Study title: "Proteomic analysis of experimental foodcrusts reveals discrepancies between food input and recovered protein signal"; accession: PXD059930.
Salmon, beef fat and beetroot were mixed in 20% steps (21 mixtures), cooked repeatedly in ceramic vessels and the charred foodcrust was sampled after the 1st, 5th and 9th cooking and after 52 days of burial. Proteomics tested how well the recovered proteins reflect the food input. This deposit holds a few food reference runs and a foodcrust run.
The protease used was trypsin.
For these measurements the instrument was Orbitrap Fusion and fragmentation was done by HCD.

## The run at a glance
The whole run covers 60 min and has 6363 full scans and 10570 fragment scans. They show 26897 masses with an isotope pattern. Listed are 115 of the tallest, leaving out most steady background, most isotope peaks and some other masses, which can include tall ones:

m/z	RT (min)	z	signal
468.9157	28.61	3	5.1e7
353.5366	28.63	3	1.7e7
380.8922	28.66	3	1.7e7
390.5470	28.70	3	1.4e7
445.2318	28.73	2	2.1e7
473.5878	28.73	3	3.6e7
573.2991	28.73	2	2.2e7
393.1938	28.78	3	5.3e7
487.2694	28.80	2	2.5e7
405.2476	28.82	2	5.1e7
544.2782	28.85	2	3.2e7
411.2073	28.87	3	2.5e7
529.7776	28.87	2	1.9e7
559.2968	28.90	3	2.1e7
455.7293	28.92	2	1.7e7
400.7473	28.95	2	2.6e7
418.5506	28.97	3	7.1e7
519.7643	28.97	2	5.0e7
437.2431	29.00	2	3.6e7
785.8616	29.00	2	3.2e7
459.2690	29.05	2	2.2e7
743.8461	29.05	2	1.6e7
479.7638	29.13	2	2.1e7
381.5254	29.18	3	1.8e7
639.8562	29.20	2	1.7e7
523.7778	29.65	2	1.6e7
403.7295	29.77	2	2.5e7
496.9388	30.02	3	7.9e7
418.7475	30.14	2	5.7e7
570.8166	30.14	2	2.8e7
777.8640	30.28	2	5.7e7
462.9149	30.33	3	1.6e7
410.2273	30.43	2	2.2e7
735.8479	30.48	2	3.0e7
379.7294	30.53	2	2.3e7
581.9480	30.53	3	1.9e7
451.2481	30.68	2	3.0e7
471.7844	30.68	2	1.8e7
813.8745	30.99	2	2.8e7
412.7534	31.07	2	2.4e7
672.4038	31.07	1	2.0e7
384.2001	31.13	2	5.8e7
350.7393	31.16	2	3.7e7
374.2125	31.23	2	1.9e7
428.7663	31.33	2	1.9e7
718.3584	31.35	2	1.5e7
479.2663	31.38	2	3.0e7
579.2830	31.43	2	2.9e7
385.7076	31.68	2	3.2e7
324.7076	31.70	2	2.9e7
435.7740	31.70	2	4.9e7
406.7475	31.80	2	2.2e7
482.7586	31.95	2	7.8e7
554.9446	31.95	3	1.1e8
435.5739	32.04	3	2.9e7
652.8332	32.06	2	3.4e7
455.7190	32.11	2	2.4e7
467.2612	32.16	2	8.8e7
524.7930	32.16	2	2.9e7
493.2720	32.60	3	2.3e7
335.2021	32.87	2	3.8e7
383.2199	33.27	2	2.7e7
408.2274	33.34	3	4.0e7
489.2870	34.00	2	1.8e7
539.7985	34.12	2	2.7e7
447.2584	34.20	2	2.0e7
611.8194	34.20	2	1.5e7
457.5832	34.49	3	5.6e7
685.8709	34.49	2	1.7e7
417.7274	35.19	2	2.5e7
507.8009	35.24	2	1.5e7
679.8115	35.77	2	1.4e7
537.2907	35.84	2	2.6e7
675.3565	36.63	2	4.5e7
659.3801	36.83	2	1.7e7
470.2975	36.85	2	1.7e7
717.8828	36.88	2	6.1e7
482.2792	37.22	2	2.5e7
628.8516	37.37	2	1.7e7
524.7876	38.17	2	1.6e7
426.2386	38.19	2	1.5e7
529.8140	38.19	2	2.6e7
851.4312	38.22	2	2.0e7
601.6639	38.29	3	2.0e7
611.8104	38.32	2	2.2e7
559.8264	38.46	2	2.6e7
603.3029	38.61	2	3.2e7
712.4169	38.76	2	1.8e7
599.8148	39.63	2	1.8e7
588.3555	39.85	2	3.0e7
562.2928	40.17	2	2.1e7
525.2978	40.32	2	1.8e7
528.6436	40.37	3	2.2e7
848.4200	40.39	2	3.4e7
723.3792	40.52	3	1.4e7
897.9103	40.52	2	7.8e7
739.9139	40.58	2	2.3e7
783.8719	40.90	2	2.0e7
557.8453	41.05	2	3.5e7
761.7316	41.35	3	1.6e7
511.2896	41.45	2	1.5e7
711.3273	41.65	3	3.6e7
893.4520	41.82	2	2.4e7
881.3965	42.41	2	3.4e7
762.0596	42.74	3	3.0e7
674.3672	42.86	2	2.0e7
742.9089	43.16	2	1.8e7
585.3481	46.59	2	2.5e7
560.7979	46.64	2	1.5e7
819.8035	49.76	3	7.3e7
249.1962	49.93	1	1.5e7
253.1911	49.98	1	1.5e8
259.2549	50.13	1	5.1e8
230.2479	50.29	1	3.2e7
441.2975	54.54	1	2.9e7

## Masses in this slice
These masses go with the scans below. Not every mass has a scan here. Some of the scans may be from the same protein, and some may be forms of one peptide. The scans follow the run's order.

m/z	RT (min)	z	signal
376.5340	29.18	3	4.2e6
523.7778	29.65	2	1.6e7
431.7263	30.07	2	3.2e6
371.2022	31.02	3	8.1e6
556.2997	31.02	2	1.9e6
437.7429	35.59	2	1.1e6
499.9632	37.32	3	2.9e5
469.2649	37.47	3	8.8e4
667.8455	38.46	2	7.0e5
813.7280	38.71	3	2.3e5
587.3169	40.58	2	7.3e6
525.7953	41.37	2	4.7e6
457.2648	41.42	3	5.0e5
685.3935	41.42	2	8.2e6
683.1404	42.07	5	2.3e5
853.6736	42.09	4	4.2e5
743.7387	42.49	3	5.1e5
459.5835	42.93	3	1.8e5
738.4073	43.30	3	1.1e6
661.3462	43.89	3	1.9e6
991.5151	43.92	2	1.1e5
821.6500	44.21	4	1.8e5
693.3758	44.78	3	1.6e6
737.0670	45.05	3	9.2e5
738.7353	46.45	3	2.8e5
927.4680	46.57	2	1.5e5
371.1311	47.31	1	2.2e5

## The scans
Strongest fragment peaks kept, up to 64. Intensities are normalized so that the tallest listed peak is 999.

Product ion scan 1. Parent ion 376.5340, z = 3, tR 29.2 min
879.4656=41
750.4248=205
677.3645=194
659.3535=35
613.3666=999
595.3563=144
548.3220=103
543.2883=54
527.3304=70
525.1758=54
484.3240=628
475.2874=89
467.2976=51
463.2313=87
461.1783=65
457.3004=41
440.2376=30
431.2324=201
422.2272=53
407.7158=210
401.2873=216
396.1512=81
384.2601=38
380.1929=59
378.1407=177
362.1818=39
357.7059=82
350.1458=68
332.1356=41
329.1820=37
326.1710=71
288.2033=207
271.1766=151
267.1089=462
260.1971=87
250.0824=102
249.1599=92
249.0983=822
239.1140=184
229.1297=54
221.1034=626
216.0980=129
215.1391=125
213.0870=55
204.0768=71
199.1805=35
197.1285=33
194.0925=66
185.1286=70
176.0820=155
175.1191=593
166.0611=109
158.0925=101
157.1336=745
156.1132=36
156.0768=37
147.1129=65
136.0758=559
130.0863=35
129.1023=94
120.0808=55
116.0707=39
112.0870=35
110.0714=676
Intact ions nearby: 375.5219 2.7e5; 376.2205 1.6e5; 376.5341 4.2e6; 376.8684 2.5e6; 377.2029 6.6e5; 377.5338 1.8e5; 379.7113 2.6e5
Peptide matches:
#1 ALEHEM[Oxidation]LLR - 99%
Marked peaks:
ion	m/z
imm. H	110.07
imm. R-NH3	112.09
a2	157.13
y1-NH3	158.09
y1	175.12
b2	185.13
y2-NH3	271.18
y2	288.20
int. LEH-H2O	362.18
int. EHE-H2O	378.14
int. LEH	380.19
y3-NH3	384.26
int. EHE	396.15
y3	401.29
y6^2	407.72
y7-H2O^2	463.23
y4-CH4SO	484.32
y4	548.32
y5-CH4SO	613.37
y5-H2O	659.35
y5	677.36
y6-CH4SO	750.42
y7-CH4SO	879.47

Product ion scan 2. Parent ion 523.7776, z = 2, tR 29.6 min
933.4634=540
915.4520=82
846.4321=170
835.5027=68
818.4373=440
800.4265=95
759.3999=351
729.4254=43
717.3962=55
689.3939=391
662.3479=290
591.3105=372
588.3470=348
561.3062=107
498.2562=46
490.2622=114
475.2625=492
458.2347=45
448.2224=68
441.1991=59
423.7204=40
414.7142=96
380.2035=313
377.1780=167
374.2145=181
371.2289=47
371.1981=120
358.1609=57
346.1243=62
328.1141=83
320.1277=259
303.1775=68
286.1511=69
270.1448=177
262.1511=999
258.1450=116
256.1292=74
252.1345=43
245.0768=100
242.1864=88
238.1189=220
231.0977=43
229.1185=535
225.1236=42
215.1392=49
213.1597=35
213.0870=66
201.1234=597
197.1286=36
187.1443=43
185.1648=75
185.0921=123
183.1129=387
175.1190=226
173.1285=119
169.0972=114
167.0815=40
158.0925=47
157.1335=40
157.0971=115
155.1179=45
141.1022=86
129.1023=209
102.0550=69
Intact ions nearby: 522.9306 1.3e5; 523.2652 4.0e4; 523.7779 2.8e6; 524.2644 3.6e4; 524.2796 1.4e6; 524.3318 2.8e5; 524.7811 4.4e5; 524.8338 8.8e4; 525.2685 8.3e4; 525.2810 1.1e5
Peptide matches:
#1 LDETLTAQR - 99%
Marked peaks:
ion	m/z
imm. E	102.06
y1-NH3	158.09
y1	175.12
a2	201.12
b2	229.12
y2-NH3	286.15
y2	303.18
int. DET-H2O	328.11
int. DET	346.12
b3	358.16
y3	374.21
b4-H2O	441.20
y4-NH3	458.23
y4	475.26
y5	588.35
y6	689.39
y7-H2O	800.43
y7	818.44
y8-H2O	915.45
y8	933.46

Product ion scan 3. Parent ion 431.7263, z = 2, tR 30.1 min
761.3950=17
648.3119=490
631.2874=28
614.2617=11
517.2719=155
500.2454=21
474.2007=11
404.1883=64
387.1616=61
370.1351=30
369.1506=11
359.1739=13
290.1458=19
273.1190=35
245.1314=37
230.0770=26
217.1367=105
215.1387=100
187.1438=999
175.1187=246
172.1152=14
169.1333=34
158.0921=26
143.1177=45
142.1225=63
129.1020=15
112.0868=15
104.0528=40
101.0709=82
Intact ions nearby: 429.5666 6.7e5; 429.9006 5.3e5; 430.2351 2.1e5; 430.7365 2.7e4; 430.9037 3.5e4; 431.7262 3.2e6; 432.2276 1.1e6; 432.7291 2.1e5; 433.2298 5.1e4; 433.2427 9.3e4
Peptide matches:
#1 TIMLNDR - 99%
Marked peaks:
ion	m/z
imm. M	104.05
imm. R-NH3	112.09
y1-NH3	158.09
y1	175.12
a2	187.14
b2	215.14
int. IM-CO	217.14
int. ND	230.08
int. IM	245.13
y2-NH3	273.12
y2	290.15
int. MLN	359.17
y3-NH3	387.16
y3	404.19
int. MLND	474.20
y4-NH3	500.25
y4	517.27
y5-NH3	631.29
y5	648.31
y6	761.40

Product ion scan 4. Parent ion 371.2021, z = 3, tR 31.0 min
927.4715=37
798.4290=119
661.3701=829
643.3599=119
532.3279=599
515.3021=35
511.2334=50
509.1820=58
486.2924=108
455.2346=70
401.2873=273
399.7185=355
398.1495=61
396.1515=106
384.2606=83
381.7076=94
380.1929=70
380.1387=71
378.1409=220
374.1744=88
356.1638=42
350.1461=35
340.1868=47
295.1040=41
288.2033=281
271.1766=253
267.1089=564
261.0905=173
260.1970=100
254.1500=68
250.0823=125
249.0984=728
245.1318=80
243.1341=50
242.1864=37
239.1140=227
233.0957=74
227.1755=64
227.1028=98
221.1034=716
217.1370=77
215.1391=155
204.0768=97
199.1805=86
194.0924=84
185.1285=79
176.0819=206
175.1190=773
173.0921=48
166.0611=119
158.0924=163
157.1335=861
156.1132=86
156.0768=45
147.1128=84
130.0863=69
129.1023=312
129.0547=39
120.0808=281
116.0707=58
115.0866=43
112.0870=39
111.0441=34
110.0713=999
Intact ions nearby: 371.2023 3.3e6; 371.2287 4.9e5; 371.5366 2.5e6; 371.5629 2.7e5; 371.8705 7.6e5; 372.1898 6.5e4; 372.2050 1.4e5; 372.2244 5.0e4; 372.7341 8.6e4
Compared with scan 1, the neutral mass is about 16.00 Da lighter. Recurring here: scan 1's b2, y1, y2 and y3. Moved by the same mass, divided by the ion's charge: scan 1's y4 to 532.33, y5 to 661.37, y6^2 to 399.72.
Peptide matches:
#1 ALEHEMLLR - 99%
Marked peaks:
ion	m/z
imm. H	110.07
imm. R-NH3	112.09
a2	157.13
y1-NH3	158.09
y1	175.12
b2	185.13
int. LL-CO	199.18
int. LE-CO	215.14
int. ML-CO	217.14
int. LL	227.18
int. EM-CO	233.10
int. EH-CO	239.11
int. LE	243.13
int. ML	245.13
int. EH-H2O	249.10
int. EM	261.09
int. EH	267.11
y2-NH3	271.18
y2	288.20
b6^2	356.16
int. EML	374.17
int. EHE-H2O	378.14
int. HEM-H2O	380.14
int. LEH	380.19
y3-NH3	384.26
int. EHE	396.15
int. HEM	398.15
y6^2	399.72
y3	401.29
y7-H2O^2	455.23
int. HEML	511.23
y4-NH3	515.30
y4	532.33
y5-H2O	643.36
y5	661.37
y6	798.43
y7	927.47

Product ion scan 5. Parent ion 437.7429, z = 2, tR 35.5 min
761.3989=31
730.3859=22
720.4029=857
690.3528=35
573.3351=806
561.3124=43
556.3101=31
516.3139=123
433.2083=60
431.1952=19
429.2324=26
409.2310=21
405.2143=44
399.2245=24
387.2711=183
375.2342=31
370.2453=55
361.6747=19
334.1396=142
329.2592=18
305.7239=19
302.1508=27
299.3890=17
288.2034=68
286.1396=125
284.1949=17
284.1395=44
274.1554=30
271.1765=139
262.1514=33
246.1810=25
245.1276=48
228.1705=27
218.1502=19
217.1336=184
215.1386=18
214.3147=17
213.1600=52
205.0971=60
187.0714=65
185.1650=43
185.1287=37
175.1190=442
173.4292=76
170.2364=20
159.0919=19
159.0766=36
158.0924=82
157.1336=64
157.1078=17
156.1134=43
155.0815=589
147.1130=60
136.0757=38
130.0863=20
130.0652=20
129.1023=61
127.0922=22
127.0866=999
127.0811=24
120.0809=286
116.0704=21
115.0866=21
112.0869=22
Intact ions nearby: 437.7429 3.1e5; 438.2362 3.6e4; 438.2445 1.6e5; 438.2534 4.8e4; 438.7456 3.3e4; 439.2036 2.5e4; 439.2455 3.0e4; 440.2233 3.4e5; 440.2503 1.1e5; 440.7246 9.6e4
Peptide matches:
#1 GPFGEVLR - 99%
Marked peaks:
ion	m/z
imm. R-NH3	112.09
imm. F	120.08
a2	127.09
b2	155.08
y1-H2O	157.11
y1-NH3	158.09
int. GE-CO	159.08
y1	175.12
int. VL-CO	185.17
int. GE	187.07
int. FG	205.10
int. VL	213.16
int. PF-CO	217.13
int. PF	245.13
y2-NH3	271.18
a3	274.16
b3-H2O	284.14
int. GEV	286.14
y2	288.20
b3	302.15
int. FGE	334.14
y3-NH3	370.25
y3	387.27
int. GEVL	399.22
y7^2	409.23
p-NH3^2	429.23
int. PFGE	431.20
int. FGEV	433.21
y4	516.31
y5-NH3	556.31
y5	573.34
y6	720.40

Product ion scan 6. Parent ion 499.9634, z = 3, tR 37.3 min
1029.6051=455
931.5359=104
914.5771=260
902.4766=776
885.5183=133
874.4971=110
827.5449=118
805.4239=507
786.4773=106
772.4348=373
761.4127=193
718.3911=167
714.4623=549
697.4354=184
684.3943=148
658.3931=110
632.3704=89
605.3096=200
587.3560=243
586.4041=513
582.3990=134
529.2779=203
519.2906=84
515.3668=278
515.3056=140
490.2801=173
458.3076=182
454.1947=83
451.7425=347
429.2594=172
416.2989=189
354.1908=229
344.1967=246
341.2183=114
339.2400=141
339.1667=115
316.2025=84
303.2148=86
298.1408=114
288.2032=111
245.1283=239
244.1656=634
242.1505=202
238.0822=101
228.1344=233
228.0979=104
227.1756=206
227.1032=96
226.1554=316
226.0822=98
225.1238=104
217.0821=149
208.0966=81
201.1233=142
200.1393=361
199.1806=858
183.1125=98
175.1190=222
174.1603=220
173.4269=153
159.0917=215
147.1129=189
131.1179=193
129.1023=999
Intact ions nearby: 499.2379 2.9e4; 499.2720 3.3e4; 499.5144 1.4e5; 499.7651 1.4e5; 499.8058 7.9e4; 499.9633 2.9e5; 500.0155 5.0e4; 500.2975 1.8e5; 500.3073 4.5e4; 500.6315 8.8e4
Peptide matches:
#1 IQNLDSLQAVLRK - 99%
Marked peaks:
ion	m/z
y1-H2O	129.10
y1	147.11
y3-NH3^2	200.14
b2-NH3	225.12
b2	242.15
y2	303.21
b3-NH3	339.17
y3	416.30
y9^2	515.31
y4	515.37
y5	586.40
y12-NH3^2	684.39
y6-NH3	697.44
y6	714.46
y7	827.54
y8	914.58
y9	1029.61

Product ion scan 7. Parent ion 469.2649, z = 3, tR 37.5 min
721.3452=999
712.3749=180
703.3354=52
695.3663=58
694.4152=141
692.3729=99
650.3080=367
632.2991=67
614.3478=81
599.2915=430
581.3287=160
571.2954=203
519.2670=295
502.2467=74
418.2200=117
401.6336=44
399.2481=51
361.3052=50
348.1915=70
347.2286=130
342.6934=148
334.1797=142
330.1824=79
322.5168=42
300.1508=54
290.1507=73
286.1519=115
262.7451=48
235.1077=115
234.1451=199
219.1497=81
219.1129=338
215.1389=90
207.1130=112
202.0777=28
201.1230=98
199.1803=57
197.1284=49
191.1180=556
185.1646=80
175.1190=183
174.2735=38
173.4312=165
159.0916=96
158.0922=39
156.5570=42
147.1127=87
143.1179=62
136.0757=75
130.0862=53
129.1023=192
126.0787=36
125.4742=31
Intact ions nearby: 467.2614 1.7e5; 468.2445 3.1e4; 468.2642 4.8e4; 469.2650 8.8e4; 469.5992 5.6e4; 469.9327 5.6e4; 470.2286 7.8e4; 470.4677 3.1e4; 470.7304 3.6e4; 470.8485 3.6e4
Peptide matches:
#1 AQRNEIISFLSK - 99%
Marked peaks:
ion	m/z
y1-H2O	129.10
y1-NH3	130.09
y1	147.11
y2	234.15
b5^2	300.15
y3	347.23
a5	571.30
y5	581.33
b5	599.29
y6	694.42
b6	712.37

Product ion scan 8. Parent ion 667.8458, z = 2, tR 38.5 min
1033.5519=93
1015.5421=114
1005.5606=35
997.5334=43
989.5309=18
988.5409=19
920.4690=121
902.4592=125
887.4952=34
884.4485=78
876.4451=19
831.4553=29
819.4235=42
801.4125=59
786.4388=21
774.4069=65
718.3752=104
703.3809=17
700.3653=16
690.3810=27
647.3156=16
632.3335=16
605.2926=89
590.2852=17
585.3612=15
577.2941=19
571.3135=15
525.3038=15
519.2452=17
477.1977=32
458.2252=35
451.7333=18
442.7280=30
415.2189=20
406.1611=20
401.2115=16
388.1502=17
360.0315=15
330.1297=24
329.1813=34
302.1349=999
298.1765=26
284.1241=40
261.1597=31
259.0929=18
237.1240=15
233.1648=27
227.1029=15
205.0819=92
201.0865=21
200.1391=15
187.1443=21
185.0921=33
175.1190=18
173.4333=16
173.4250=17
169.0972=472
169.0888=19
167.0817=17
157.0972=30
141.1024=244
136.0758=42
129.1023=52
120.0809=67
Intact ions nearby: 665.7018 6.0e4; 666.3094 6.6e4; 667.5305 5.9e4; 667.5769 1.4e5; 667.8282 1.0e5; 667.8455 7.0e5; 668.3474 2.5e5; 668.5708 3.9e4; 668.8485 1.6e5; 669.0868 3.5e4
Peptide matches:
#1 KAEEFLTTIPAD - 99%
Marked peaks:
ion	m/z
imm. F	120.08
int. PA-CO	141.10
int. PA	169.10
b2	200.14
int. AE	201.09
y2	205.08
int. FL-CO	233.16
int. EE	259.09
int. FL	261.16
y3-H2O	284.12
y3	302.13
b3	329.18
int. AEE	330.13
int. EEF-H2O	388.15
b7-H2O^2	401.21
int. EEF	406.16
y4	415.22
b8-H2O^2	451.73
b4	458.23
int. AEEF	477.20
int. EEFL	519.25
a5	577.29
b5	605.29
a6	690.38
b6-H2O	700.37
b6	718.38
b7-H2O	801.41
b7	819.42
b8-H2O	902.46
b8	920.47
a9	1005.56
b9-H2O	1015.54
b9	1033.55

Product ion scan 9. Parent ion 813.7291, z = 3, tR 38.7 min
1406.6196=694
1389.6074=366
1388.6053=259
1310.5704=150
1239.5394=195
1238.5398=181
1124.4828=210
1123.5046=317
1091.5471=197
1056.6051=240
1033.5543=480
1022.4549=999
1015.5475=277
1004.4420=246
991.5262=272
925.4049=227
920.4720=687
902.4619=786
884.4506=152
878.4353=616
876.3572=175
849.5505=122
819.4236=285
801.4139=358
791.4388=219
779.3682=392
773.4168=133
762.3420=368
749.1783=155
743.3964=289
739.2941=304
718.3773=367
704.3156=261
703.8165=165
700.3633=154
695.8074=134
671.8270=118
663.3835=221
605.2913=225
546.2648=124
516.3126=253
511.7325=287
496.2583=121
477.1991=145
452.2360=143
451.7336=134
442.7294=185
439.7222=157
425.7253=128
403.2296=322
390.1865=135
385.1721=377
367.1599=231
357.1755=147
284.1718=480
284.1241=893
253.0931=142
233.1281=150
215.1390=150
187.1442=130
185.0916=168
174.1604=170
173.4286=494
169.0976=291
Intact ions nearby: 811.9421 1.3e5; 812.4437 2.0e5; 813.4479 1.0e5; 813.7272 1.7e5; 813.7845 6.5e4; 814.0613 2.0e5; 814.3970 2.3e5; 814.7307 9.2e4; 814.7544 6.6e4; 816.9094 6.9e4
Compared with scan 8, the neutral mass is about 1104.49 Da heavier. Shared peaks include scan 8's b5, b6, b7, b8 and b9. Moved by the same mass: scan 8's y3 to 1406.62 (y12 here).
Peptide matches:
#1 KAEEFLTTIPADTPYSEFDHK - 99%
Marked peaks:
ion	m/z
int. PA	169.10
int. LT-CO	187.14
int. LT	215.14
int. DH	253.09
int. PAD	284.12
y2	284.17
int. PADT	385.17
b8-H2O^2	451.73
b8-H2O^2+i	452.24
int. AEEF	477.20
y8^2	511.73
y4	546.26
b5	605.29
b6-H2O	700.36
y12^2	703.82
y12^2+i	704.32
b6	718.38
int. PYSEFD	739.29
y6	762.34
b7-H2O	801.41
b7	819.42
b8-H2O	902.46
b8	920.47
y7	925.40
y8-H2O	1004.44
b9-H2O	1015.55
y8	1022.45
b9	1033.55
y9	1123.50
y10	1238.54
y10+i	1239.54
y12-H2O	1388.61
y12-NH3	1389.61
y12	1406.62

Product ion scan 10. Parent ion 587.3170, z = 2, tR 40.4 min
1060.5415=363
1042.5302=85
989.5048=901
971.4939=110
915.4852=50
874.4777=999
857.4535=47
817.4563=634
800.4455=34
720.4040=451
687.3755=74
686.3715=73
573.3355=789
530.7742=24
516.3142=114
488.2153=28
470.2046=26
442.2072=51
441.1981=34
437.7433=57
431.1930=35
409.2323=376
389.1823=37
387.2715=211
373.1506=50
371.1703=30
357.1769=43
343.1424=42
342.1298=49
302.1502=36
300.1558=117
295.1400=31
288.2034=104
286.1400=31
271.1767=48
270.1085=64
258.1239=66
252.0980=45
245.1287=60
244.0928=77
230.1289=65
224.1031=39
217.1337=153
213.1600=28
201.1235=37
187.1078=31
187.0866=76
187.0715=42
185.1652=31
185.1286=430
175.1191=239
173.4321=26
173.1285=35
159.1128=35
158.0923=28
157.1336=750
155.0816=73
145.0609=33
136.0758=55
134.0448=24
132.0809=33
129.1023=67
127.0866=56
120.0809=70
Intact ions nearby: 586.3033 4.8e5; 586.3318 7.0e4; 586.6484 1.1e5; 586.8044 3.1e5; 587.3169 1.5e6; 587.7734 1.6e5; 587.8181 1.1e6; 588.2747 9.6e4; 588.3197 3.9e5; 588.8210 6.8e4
Compared with scan 5, this peptide measures about 299.15 Da heavier. Shared peaks include that scan's y1, y2, y3, y4, y5, y6 and y7^2.
Peptide matches:
#1 LADGPFGEVLR - 99%
Marked peaks:
ion	m/z
imm. F	120.08
int. GP-CO	127.09
int. GP	155.08
a2	157.13
y1-NH3	158.09
y1	175.12
b2	185.13
int. VL-CO	185.17
int. AD	187.07
int. VL	213.16
int. PF-CO	217.13
int. ADG	244.09
int. PF	245.13
int. DGP	270.11
y2-NH3	271.18
int. GEV	286.14
y2	288.20
b3	300.16
int. GPF	302.15
b4	357.18
y3	387.27
y7^2	409.23
int. PFGE	431.19
y8^2	437.74
y4	516.31
y10^2	530.77
y5	573.34
y6	720.40
y7	817.46
y8-NH3	857.45
y8	874.48
y9-H2O	971.49
y9	989.50
y10-H2O	1042.53
y10	1060.54

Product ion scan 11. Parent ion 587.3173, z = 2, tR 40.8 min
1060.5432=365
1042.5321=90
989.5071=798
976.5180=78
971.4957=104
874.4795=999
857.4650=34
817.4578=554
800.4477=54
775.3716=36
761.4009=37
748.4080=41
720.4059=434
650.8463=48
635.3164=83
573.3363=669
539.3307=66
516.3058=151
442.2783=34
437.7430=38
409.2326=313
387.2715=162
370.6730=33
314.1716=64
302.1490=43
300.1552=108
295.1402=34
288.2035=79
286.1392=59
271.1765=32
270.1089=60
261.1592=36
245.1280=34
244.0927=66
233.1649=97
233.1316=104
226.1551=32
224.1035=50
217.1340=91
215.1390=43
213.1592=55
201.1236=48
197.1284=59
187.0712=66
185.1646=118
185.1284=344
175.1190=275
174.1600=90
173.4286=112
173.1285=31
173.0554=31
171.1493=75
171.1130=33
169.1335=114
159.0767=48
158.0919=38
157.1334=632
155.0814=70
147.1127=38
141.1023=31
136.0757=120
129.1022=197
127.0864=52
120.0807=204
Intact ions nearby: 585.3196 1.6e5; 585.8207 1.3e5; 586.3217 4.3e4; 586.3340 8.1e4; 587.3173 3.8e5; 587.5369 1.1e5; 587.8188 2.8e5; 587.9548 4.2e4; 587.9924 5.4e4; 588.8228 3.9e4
The same precursor as scan 10 and at about the same time. The peaks in common include that scan's y5, y6, y7, y7^2, y8, y8^2, y9 and y10.
Peptide matches:
#1 LADGPFGEVLR - 99%
Marked peaks:
ion	m/z
imm. F	120.08
int. GP-CO	127.09
int. GP	155.08
a2	157.13
y1-NH3	158.09
int. AD-CO	159.08
int. DG	173.06
y1	175.12
b2	185.13
int. VL-CO	185.16
int. AD	187.07
int. VL	213.16
int. PF-CO	217.13
int. ADG	244.09
int. PF	245.13
int. DGP	270.11
y2-NH3	271.18
int. GEV	286.14
y2	288.20
b3	300.16
int. GPF	302.15
y3	387.27
y7^2	409.23
y8^2	437.74
y5	573.34
y6	720.41
y7	817.46
y8	874.48
y9-H2O	971.50
y9	989.51
y10-H2O	1042.53
y10	1060.54

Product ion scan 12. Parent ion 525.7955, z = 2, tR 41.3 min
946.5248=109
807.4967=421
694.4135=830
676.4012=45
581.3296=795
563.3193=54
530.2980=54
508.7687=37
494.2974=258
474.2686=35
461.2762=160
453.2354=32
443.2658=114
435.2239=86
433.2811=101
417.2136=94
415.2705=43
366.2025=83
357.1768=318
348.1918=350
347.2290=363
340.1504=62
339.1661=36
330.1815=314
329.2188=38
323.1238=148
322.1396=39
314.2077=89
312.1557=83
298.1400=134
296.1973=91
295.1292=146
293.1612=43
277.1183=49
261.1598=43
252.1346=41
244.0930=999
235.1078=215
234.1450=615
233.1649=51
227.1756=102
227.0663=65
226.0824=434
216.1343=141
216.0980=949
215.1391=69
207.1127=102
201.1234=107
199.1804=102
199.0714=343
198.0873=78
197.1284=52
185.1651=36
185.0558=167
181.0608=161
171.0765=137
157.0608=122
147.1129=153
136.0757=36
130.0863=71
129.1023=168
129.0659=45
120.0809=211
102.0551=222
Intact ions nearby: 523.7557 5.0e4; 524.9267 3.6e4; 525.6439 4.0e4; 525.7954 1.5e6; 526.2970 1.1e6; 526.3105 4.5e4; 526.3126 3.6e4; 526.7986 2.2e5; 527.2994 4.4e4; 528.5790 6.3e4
Compared with scan 7, the neutral mass is about 355.20 Da lighter. Shared peaks include scan 7's y1, y2, y3, y5 and y6. Shifted by that mass: that scan's b5 to 244.09 (b2 here), b6 to 357.18 (b3 here).
Peptide matches:
#1 NEIISFLSK - 99%
Marked peaks:
ion	m/z
imm. E	102.06
imm. F	120.08
y1-H2O	129.10
y1-NH3	130.09
y1	147.11
int. II-CO	199.18
int. IS	201.12
int. SF-CO	207.11
a2	216.10
y2-H2O	216.13
b2-H2O	226.08
b2-NH3	227.07
int. II	227.18
int. FL-CO	233.16
y2	234.15
int. SF	235.11
b2	244.09
int. FL	261.16
int. IIS-H2O	296.20
int. IIS	314.21
y3-H2O	329.22
int. ISF-H2O	330.18
b3-H2O	339.17
b3-NH3	340.15
y3	347.23
int. ISF	348.19
b3	357.18
int. SFLS	435.22
b4-NH3	453.24
int. IISF	461.28
y4	494.30
y5-H2O	563.32
y5	581.33
y6-H2O	676.40
y6	694.41
y7	807.50

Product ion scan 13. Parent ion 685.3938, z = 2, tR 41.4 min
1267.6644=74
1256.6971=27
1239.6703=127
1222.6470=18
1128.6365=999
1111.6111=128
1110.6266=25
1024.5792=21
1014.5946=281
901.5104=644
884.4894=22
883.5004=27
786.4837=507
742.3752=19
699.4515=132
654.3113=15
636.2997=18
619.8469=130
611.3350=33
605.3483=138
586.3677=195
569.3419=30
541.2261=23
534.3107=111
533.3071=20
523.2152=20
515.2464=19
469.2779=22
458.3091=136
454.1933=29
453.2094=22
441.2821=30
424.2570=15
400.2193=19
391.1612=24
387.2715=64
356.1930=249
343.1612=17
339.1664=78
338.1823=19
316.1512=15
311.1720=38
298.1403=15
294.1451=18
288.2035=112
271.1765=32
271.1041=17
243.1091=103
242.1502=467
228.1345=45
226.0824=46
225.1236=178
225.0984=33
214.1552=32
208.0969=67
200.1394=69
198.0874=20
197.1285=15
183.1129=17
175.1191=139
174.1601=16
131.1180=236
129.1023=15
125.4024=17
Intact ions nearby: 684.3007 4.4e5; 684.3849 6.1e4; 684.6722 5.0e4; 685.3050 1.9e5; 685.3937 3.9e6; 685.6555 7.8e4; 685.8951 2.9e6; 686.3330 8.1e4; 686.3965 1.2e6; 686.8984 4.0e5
Compared with scan 6, the neutral mass is about 128.10 Da lighter. Shared peaks include scan 6's b2. Shifted by that mass: scan 6's y2 to 175.12 (y1 here), y3 to 288.20 (y2 here), y4 to 387.27 (y3 here), y5 to 458.31 (y4 here), y6 to 586.37 (y5 here).
Peptide matches:
#1 IQNLDSLQAVLR - 99%
Marked peaks:
ion	m/z
y1	175.12
int. NL-CO	200.14
a2	214.16
b2-NH3	225.12
int. NL	228.13
b2	242.15
int. QN	243.11
y2-NH3	271.18
y2	288.20
int. LDS-H2O	298.14
int. LDS	316.15
b3-H2O	338.18
b3-NH3	339.17
int. NLD	343.16
b3	356.19
y3	387.27
int. SLQA	400.22
y4-NH3	441.28
y4	458.31
b4	469.28
y5-NH3	569.34
y5	586.37
y11-H2O^2	619.85
b6-NH3	654.31
y6	699.45
y7	786.48
y8-H2O	883.50
y8-NH3	884.49
y8	901.51
y9	1014.59
y10-H2O	1110.63
y10-NH3	1111.61
y10	1128.64
y11-NH3	1239.67
y11	1256.70

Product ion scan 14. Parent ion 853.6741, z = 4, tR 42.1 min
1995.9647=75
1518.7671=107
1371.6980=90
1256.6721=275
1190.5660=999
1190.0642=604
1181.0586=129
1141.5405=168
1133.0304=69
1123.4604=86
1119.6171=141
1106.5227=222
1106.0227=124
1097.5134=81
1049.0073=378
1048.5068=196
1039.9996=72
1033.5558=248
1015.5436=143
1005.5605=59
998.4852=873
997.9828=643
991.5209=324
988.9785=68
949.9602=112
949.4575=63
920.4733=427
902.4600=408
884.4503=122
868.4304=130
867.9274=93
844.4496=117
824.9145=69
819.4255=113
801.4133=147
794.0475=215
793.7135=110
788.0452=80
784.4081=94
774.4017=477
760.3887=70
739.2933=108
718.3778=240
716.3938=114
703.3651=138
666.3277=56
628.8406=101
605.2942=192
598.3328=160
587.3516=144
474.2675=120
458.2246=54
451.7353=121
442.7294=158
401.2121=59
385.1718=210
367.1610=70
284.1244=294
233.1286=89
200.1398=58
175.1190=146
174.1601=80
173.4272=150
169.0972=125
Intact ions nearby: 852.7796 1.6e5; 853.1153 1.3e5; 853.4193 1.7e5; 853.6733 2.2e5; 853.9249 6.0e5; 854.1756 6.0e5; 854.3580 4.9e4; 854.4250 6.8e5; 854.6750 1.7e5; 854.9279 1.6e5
Against scan 9, this peptide measures about 972.50 Da heavier. Recurring here: scan 9's b5, b6, b7, b8 and b9. Moved by the same mass, divided by the ion's charge: that scan's y2 to 1256.67 (y10 here), y4 to 1518.77 (y12 here), y8^2 to 997.98 (y16^2 here), y12^2 to 1190.06 (y20^2 here).
Peptide matches:
#1 KAEEFLTTIPADTPYSEFDHKFQEIGLER - 99%
Marked peaks:
ion	m/z
int. PA	169.10
y1	175.12
b2	200.14
int. PAD	284.12
int. PADT	385.17
b7-H2O^2	401.21
b8-H2O^2	451.74
b4	458.22
y4	474.27
y5	587.35
b5	605.29
y10^2	628.84
y6	716.39
b6	718.38
int. PYSEFD	739.29
y20^3	793.71
y20^3+i	794.05
b7-H2O	801.41
b7	819.43
y7	844.45
y14^2	867.93
y14^2+i	868.43
b8-H2O	902.46
b8	920.47
y15^2	949.46
y15^2+i	949.96
y16-H2O^2	988.98
y8	991.52
y16^2	997.98
y16^2+i	998.49
a9	1005.56
b9-H2O	1015.54
b9	1033.56
y17-NH3^2	1040.00
y17^2	1048.51
y17^2+i	1049.01
y18-NH3^2	1097.51
y18^2	1106.02
y18^2+i	1106.52
y9	1119.62
y19-NH3^2	1133.03
y19^2	1141.54
y20-H2O^2	1181.06
y20^2	1190.06
y20^2+i	1190.57
y10	1256.67
y11	1371.70
y12	1518.77

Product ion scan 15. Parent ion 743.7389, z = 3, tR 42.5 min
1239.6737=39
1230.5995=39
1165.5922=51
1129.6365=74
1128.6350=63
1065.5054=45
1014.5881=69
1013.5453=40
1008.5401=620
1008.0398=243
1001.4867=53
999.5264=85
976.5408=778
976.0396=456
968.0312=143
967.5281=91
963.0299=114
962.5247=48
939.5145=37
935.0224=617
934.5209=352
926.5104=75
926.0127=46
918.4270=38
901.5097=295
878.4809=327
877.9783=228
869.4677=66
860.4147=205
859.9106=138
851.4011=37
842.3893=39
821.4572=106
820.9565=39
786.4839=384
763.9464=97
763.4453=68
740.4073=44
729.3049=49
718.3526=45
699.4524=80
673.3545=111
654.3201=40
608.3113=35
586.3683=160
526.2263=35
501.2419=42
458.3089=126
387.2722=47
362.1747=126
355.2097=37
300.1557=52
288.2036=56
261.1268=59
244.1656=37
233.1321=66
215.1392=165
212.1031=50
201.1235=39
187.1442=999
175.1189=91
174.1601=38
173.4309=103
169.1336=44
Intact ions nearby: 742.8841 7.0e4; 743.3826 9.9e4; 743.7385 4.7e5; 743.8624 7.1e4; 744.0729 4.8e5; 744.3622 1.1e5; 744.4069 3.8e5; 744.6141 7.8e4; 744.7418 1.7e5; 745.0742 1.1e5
Compared with scan 13, this peptide measures about 859.42 Da heavier. Shared peaks include scan 13's y3, y4, y5, y6, y7, y8, y9 and y10.
Peptide matches:
#1 TIM[Oxidation]LNDRIQNLDSLQAVLR - 99%
Marked peaks:
ion	m/z
y1	175.12
a2	187.14
int. SL	201.12
b2	215.14
int. IM[Oxidation]-CO	233.13
int. IM[Oxidation]	261.13
y2	288.20
b3	362.17
y3	387.27
y4	458.31
y5	586.37
b10^2	608.31
y6	699.45
y13^2	763.45
y13^2+i	763.95
y7	786.48
y14^2	820.96
y15-NH3^2	869.47
y15^2	877.98
y15^2+i	878.48
y8	901.51
y16-NH3^2	926.01
y16-NH3^2+i	926.51
y16^2	934.52
y16^2+i	935.02
y17-CH4SO^2	976.04
y17-CH4SO^2+i	976.54
y17-NH3^2	999.53
y17^2	1008.04
y9	1014.59
y10	1128.64
y10+i	1129.64
y11-NH3	1239.67

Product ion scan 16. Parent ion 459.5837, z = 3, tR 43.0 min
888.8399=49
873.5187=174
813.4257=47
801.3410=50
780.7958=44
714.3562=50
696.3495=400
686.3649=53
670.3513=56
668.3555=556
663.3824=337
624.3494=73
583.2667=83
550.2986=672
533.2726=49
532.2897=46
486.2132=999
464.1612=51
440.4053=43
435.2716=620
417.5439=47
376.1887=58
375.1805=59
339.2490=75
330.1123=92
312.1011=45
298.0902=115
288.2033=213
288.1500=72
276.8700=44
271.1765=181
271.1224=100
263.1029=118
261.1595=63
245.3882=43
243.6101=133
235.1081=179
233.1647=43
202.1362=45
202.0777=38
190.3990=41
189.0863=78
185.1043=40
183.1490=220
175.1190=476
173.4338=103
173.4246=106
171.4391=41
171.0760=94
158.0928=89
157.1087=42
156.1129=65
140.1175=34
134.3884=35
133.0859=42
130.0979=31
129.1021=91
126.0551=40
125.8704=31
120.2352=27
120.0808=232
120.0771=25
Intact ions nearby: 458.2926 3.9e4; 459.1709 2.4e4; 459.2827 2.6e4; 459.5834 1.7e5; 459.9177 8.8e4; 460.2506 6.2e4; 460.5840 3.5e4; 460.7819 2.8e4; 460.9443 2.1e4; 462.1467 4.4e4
Peptide matches:
#1 ESMRPLLDFLR - 99%
Marked peaks:
ion	m/z
imm. F	120.08
y1-H2O	157.11
y1-NH3	158.09
y1	175.12
a2	189.09
int. FL-CO	233.16
int. DF-CO	235.11
b4-H2O^2	243.61
int. FL	261.16
int. DF	263.10
y2-NH3	271.18
int. MR	288.15
y2	288.20
b3-H2O	330.11
int. SMR	375.18
int. LDF	376.19
y3	435.27
b4-H2O	486.21
y4-H2O	532.29
y4-NH3	533.27
y4	550.30
b5-H2O	583.27
y10^2	624.35
y5	663.38
a6	686.36
b6-H2O	696.35
b6	714.36
y7	873.52

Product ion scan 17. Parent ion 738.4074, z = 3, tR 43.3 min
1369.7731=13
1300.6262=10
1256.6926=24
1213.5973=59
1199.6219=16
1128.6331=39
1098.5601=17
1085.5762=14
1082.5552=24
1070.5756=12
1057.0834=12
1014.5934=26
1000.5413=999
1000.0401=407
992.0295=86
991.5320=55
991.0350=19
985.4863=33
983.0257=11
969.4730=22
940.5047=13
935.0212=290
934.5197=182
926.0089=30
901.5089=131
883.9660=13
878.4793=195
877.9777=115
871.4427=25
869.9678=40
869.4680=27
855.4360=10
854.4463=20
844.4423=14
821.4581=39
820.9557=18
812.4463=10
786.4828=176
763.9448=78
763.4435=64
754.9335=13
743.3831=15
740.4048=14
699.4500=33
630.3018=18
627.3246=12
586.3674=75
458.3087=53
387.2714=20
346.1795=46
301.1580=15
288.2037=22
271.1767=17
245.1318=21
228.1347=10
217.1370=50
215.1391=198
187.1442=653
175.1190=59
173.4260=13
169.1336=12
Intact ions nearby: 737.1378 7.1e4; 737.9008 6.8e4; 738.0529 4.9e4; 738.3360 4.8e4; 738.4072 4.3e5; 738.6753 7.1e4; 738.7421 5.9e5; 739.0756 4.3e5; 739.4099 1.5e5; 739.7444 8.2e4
Relative to scan 15, the neutral mass is about 15.99 Da lighter. The peaks in common include scan 15's y7, y8, y9, y10, y13^2, y14^2, y15^2 and y16^2. Shifted by that mass, divided by the ion's charge: scan 15's b3 to 346.18, y17^2 to 1000.04.
Peptide matches:
#1 TIMLNDRIQNLDSLQAVLR - 99%
Marked peaks:
ion	m/z
y1	175.12
a2	187.14
b2	215.14
int. IM-CO	217.14
int. LN	228.13
int. IM	245.13
y2-NH3	271.18
y2	288.20
b3	346.18
y3	387.27
y4	458.31
y5	586.37
y6	699.45
y13-NH3^2	754.93
y13^2	763.44
y13^2+i	763.94
y7	786.48
y14-NH3^2	812.45
y14^2	820.96
y15^2	877.98
y15^2+i	878.48
y8	901.51
y16-NH3^2	926.01
y16^2	934.52
y16^2+i	935.02
y17-H2O^2	991.04
y17-NH3^2	991.53
y17-NH3^2+i	992.03
y17^2	1000.04
y9	1014.59
b9	1085.58
y10	1128.63
b10	1199.62
y11	1256.69
y12	1369.77

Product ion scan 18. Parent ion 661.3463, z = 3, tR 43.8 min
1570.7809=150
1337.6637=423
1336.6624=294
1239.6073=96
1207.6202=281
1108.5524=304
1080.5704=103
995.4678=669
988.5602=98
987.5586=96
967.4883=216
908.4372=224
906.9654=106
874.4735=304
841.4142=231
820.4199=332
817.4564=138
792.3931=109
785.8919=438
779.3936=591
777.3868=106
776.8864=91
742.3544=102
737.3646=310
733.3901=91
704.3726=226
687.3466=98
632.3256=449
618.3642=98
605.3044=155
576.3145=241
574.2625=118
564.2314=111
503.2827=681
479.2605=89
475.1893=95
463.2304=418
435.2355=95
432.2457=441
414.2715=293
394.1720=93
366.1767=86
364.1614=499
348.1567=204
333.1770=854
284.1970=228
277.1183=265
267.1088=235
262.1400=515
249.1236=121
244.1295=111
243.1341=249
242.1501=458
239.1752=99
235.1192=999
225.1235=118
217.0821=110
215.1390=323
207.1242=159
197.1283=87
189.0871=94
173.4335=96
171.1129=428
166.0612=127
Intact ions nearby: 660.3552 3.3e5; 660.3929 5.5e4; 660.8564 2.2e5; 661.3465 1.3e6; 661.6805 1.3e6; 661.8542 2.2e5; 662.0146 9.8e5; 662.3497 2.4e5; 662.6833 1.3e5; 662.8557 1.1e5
Peptide matches:
#1 GILQPHEVLSEFEAVADK - 99%
Marked peaks:
ion	m/z
b2	171.11
int. SE-CO	189.09
int. PH-CO	207.12
int. SE	217.08
int. PH	235.12
int. LQ	242.15
y2-H2O	244.13
int. EF-CO	249.12
y2	262.14
int. HE	267.11
int. EF	277.12
b3	284.20
y3	333.18
int. FEA	348.16
int. PHE	364.16
int. HEV	366.18
y4	432.25
int. PHEV	463.23
int. HEVL	479.26
y5	503.28
int. PHEVL	576.31
y6	632.33
y13^2	737.36
y14-H2O^2	776.89
y14-H2O^2+i	777.39
y7	779.39
y14^2	785.89
y15-NH3^2	841.41
b8	874.47
y8	908.44
b9	987.56
b9+i	988.56
y9	995.47
y10	1108.55
y11	1207.62
y12	1336.66
y12+i	1337.66
y14	1570.78

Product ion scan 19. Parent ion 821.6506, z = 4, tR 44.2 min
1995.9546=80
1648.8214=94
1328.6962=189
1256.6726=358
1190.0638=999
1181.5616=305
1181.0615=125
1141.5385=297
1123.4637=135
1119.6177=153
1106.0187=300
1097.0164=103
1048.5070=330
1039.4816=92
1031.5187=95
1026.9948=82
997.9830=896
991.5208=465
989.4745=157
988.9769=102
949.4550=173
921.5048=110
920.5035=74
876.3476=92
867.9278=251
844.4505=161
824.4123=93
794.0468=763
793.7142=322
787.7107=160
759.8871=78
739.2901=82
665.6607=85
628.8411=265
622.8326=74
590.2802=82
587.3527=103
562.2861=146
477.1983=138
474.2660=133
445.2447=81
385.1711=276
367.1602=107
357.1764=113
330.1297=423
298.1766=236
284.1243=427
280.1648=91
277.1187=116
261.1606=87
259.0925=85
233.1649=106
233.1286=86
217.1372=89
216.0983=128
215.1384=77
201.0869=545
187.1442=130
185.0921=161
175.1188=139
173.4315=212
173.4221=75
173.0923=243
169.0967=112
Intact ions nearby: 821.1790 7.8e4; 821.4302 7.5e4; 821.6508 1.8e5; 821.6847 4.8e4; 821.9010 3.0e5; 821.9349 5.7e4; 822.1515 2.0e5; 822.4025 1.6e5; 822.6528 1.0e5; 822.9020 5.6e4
Relative to scan 14, this peptide measures about 128.09 Da lighter. Recurring here: that scan's y14^2, y15^2, y16^2, y17^2, y18^2, y19^2, y20^2 and y20^3. Shifted by that mass: that scan's b4 to 330.13 (b3 here), b5 to 477.20 (b4 here), b6 to 590.28 (b5 here).
Peptide matches:
#1 AEEFLTTIPADTPYSEFDHKFQEIGLER - 99%
Marked peaks:
ion	m/z
int. PA	169.10
a2	173.09
y1	175.12
int. LT-CO	187.14
b2	201.09
int. LT	215.14
int. FL-CO	233.16
int. EE	259.09
int. FL	261.16
int. EF	277.12
int. PAD	284.12
b3	330.13
int. PADT	385.17
y4	474.27
b4	477.20
a5	562.29
y5	587.35
b5	590.28
y10^2	628.84
y16^3	665.66
int. PYSEFD	739.29
y12^2	759.89
y20^3	793.71
y20^3+i	794.05
y13^2	824.41
y7	844.45
y14^2	867.93
y15^2	949.46
y16-H2O^2	988.98
y16-NH3^2	989.47
y8	991.52
y16^2	997.98
y17^2	1048.51
y18-H2O^2	1097.02
y18^2	1106.02
y9	1119.62
y19^2	1141.54
y20-H2O^2	1181.06
y20-NH3^2	1181.56
y20^2	1190.06
y10	1256.67

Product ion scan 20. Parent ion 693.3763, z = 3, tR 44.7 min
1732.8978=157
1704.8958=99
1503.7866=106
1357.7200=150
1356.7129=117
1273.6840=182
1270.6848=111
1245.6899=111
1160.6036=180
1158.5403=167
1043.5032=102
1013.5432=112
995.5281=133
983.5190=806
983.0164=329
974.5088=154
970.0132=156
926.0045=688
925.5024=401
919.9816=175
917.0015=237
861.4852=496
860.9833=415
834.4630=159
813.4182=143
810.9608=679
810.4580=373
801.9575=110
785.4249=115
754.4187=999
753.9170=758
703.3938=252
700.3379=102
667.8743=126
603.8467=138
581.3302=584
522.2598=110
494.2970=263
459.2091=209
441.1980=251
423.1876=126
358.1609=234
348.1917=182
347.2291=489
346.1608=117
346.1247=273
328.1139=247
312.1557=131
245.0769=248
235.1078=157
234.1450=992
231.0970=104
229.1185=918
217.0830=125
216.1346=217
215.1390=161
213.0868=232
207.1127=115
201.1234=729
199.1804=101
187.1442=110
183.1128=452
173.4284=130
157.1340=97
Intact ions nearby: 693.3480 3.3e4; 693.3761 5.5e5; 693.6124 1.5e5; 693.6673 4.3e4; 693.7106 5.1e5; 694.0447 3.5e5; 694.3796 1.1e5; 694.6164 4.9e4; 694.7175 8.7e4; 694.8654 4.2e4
Relative to scan 7, this peptide measures about 672.33 Da heavier. Shared peaks include that scan's y2, y3 and y5.
Peptide matches:
#1 LDETLTAQRNEIISFLSK - 99%
Marked peaks:
ion	m/z
int. TL-CO	187.14
a2	201.12
int. SF-CO	207.11
int. ET-H2O	213.09
int. TL	215.14
y2-H2O	216.13
int. DE-CO	217.08
b2	229.12
int. ET	231.10
y2	234.15
int. SF	235.11
int. DE	245.08
int. DET-H2O	328.11
int. DET	346.12
y3	347.23
int. ISF	348.19
b3	358.16
b4-H2O	441.20
b4	459.21
y4	494.30
y5	581.33
y10^2	603.85
y11^2	667.87
y12^2	703.39
y13^2	753.92
y13^2+i	754.42
y14^2	810.46
y14^2+i	810.96
y15^2	860.98
y15^2+i	861.49
y16^2	925.50
y16^2+i	926.00
y17-NH3^2	974.51
y17^2	983.02

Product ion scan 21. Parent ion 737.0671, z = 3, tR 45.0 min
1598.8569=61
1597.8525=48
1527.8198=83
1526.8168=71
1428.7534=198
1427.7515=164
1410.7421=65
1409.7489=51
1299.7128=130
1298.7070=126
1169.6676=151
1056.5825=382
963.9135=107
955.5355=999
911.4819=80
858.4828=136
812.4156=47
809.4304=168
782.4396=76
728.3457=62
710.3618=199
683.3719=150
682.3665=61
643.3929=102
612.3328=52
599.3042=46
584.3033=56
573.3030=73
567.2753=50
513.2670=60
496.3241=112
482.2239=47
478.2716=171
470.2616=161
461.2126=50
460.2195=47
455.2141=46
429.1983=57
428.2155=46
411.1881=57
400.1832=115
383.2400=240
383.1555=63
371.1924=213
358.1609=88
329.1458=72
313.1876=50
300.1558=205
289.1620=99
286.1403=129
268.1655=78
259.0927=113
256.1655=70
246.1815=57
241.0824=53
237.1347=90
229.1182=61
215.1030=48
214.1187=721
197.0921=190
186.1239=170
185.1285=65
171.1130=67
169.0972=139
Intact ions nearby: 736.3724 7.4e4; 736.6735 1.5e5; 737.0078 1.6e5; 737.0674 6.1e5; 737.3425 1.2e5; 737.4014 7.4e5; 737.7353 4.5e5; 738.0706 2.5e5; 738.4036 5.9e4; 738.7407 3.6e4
Peptide matches:
#1 VNVDALAVEELTPSQFLHVK - 99%
Marked peaks:
ion	m/z
int. AV	171.11
int. AL	185.13
a2	186.12
b2-NH3	197.09
b2	214.12
int. VD	215.10
int. VE	229.12
int. HV	237.13
int. EE-H2O	241.08
y2	246.18
int. ALA	256.17
int. EE	259.09
int. VDA	286.14
int. DAL	300.16
b3	313.19
int. NVD	329.15
int. VEE	358.16
int. DALA	371.19
y3	383.24
int. NVDA	400.18
b4-NH3	411.19
b4	428.22
int. AVEE	429.20
int. PSQF	460.22
y8^2	478.27
b5-NH3	482.22
y4	496.32
int. PSQFL	573.30
b6	612.33
y5	643.39
b7	683.37
int. PSQFLH	710.36
b8	782.44
y7	858.48
b9	911.48
y8	955.54
y9	1056.58
y10	1169.67
y11	1298.71
y11+i	1299.71
y12-H2O	1409.75
y12-H2O+i	1410.74
y12	1427.75
y12+i	1428.75
y13	1526.82
y13+i	1527.82
y14	1597.85
y14+i	1598.86

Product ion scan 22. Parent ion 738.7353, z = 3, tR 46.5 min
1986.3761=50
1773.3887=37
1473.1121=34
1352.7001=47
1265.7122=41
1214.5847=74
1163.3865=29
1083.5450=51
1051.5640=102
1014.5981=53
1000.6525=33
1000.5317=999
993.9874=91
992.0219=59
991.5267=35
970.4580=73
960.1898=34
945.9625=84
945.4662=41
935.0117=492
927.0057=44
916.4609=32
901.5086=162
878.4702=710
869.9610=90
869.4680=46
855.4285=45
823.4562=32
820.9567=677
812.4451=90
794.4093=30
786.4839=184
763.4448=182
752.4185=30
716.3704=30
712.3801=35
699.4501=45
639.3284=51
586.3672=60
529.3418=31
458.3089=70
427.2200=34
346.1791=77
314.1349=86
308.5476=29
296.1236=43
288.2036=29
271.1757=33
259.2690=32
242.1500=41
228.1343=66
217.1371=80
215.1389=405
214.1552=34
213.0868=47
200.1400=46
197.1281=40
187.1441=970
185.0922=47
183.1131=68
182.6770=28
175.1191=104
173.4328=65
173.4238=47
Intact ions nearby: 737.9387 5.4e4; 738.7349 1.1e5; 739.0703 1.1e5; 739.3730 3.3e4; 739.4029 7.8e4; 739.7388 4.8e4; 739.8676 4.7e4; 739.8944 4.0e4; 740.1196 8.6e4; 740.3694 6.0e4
Compared with scan 17, the neutral mass is about 0.98 Da heavier. The peaks in common include that scan's y4, y5, y6, y7, y8, y9, y13^2 and y14^2. Moved by the same mass, divided by the ion's charge: scan 17's y15^2 to 878.47, y16^2 to 935.01, y17^2 to 1000.53.
Peptide matches:
#1 TIMLN[Deamidated]DRIQNLDSLQAVLR - 99%
Marked peaks:
ion	m/z
y1	175.12
a2	187.14
b2-H2O	197.13
int. NL-CO	200.14
int. IQ-CO	214.16
b2	215.14
int. NL	228.13
int. IQ	242.15
y2-NH3	271.18
y2	288.20
b3	346.18
y4	458.31
y5	586.37
y6	699.45
y13^2	763.44
y7	786.48
y14-NH3^2	812.45
y14^2	820.96
y15-H2O^2	869.47
y15-NH3^2	869.96
y15^2	878.47
y8	901.51
y16^2	935.01
y17-H2O^2	991.53
y17-NH3^2	992.02
y17^2	1000.53
y9	1014.60

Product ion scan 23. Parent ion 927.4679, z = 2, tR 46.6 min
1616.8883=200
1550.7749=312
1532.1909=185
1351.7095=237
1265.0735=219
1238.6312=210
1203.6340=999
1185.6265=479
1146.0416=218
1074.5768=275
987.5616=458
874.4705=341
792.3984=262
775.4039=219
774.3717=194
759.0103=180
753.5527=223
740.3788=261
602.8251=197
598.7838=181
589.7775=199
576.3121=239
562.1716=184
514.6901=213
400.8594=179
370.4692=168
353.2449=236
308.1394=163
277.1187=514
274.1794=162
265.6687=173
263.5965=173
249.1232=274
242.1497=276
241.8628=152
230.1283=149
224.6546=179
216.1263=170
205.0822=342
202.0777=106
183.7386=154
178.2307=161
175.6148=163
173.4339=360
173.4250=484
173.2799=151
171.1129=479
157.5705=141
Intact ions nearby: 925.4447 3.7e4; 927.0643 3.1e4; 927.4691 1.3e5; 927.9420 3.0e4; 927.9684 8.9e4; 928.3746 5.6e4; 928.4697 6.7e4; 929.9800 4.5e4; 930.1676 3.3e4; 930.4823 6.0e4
Compared with scan 18, the neutral mass is about 128.10 Da lighter. The peaks in common include that scan's b2, b8 and b9. Moved by the same mass: that scan's y3 to 205.08 (y2 here).
Peptide matches:
#1 GILQPHEVLSEFEAVAD - 99%
Marked peaks:
ion	m/z
b2	171.11
y2	205.08
int. AVA	242.15
int. PHEVL	576.31
b13^2	740.38
b7	775.40
b8	874.47
b9	987.56
b10	1074.58
b11-H2O	1185.63
b11	1203.63
b14	1550.77

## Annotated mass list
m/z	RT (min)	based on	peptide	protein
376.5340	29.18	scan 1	ALEHEM[Oxidation]LLR	SBSS2
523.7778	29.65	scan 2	LDETLTAQR	SBSS2
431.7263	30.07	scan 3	TIMLNDR	SBSS2
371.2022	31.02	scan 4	ALEHEMLLR	SBSS2
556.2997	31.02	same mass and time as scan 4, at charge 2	ALEHEMLLR	SBSS2
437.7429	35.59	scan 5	GPFGEVLR	SBSS2
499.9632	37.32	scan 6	IQNLDSLQAVLRK	SBSS2
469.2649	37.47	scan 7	AQRNEIISFLSK	SBSS2
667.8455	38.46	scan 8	KAEEFLTTIPAD	SBSS2
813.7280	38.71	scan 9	KAEEFLTTIPADTPYSEFDHK	SBSS2
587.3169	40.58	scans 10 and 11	LADGPFGEVLR	SBSS2
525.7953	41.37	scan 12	NEIISFLSK	SBSS2
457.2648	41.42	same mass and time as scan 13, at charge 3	IQNLDSLQAVLR	SBSS2
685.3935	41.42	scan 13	IQNLDSLQAVLR	SBSS2
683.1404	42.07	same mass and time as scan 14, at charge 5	KAEEFLTTIPADTPYSEFDHKFQEIGLER	SBSS2
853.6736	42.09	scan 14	KAEEFLTTIPADTPYSEFDHKFQEIGLER	SBSS2
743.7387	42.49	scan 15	TIM[Oxidation]LNDRIQNLDSLQAVLR	SBSS2
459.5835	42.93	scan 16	ESMRPLLDFLR	SBSS2
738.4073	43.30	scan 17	TIMLNDRIQNLDSLQAVLR	SBSS2
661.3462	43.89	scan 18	GILQPHEVLSEFEAVADK	SBSS2
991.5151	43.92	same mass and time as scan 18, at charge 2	GILQPHEVLSEFEAVADK	SBSS2
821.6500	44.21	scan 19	AEEFLTTIPADTPYSEFDHKFQEIGLER	SBSS2
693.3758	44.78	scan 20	LDETLTAQRNEIISFLSK	SBSS2
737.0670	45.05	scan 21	VNVDALAVEELTPSQFLHVK	SBSS2
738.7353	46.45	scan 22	TIMLN[Deamidated]DRIQNLDSLQAVLR	SBSS2
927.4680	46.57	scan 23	GILQPHEVLSEFEAVAD	SBSS2
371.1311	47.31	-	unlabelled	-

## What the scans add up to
- Scans 1, 2, 3, 4, 5, 6, 7, 8, 9, 10, 11, 12, 13, 14, 15, 16, 17, 18, 19, 20, 21, 22 and 23: 19 peptides of Sucrose synthase (SBSS2, Q6SJP5). These scans cover residues 15-32, 39-56, 59-69, 97-116, 170-180, 188-235 and 309-317 of its 805 residues.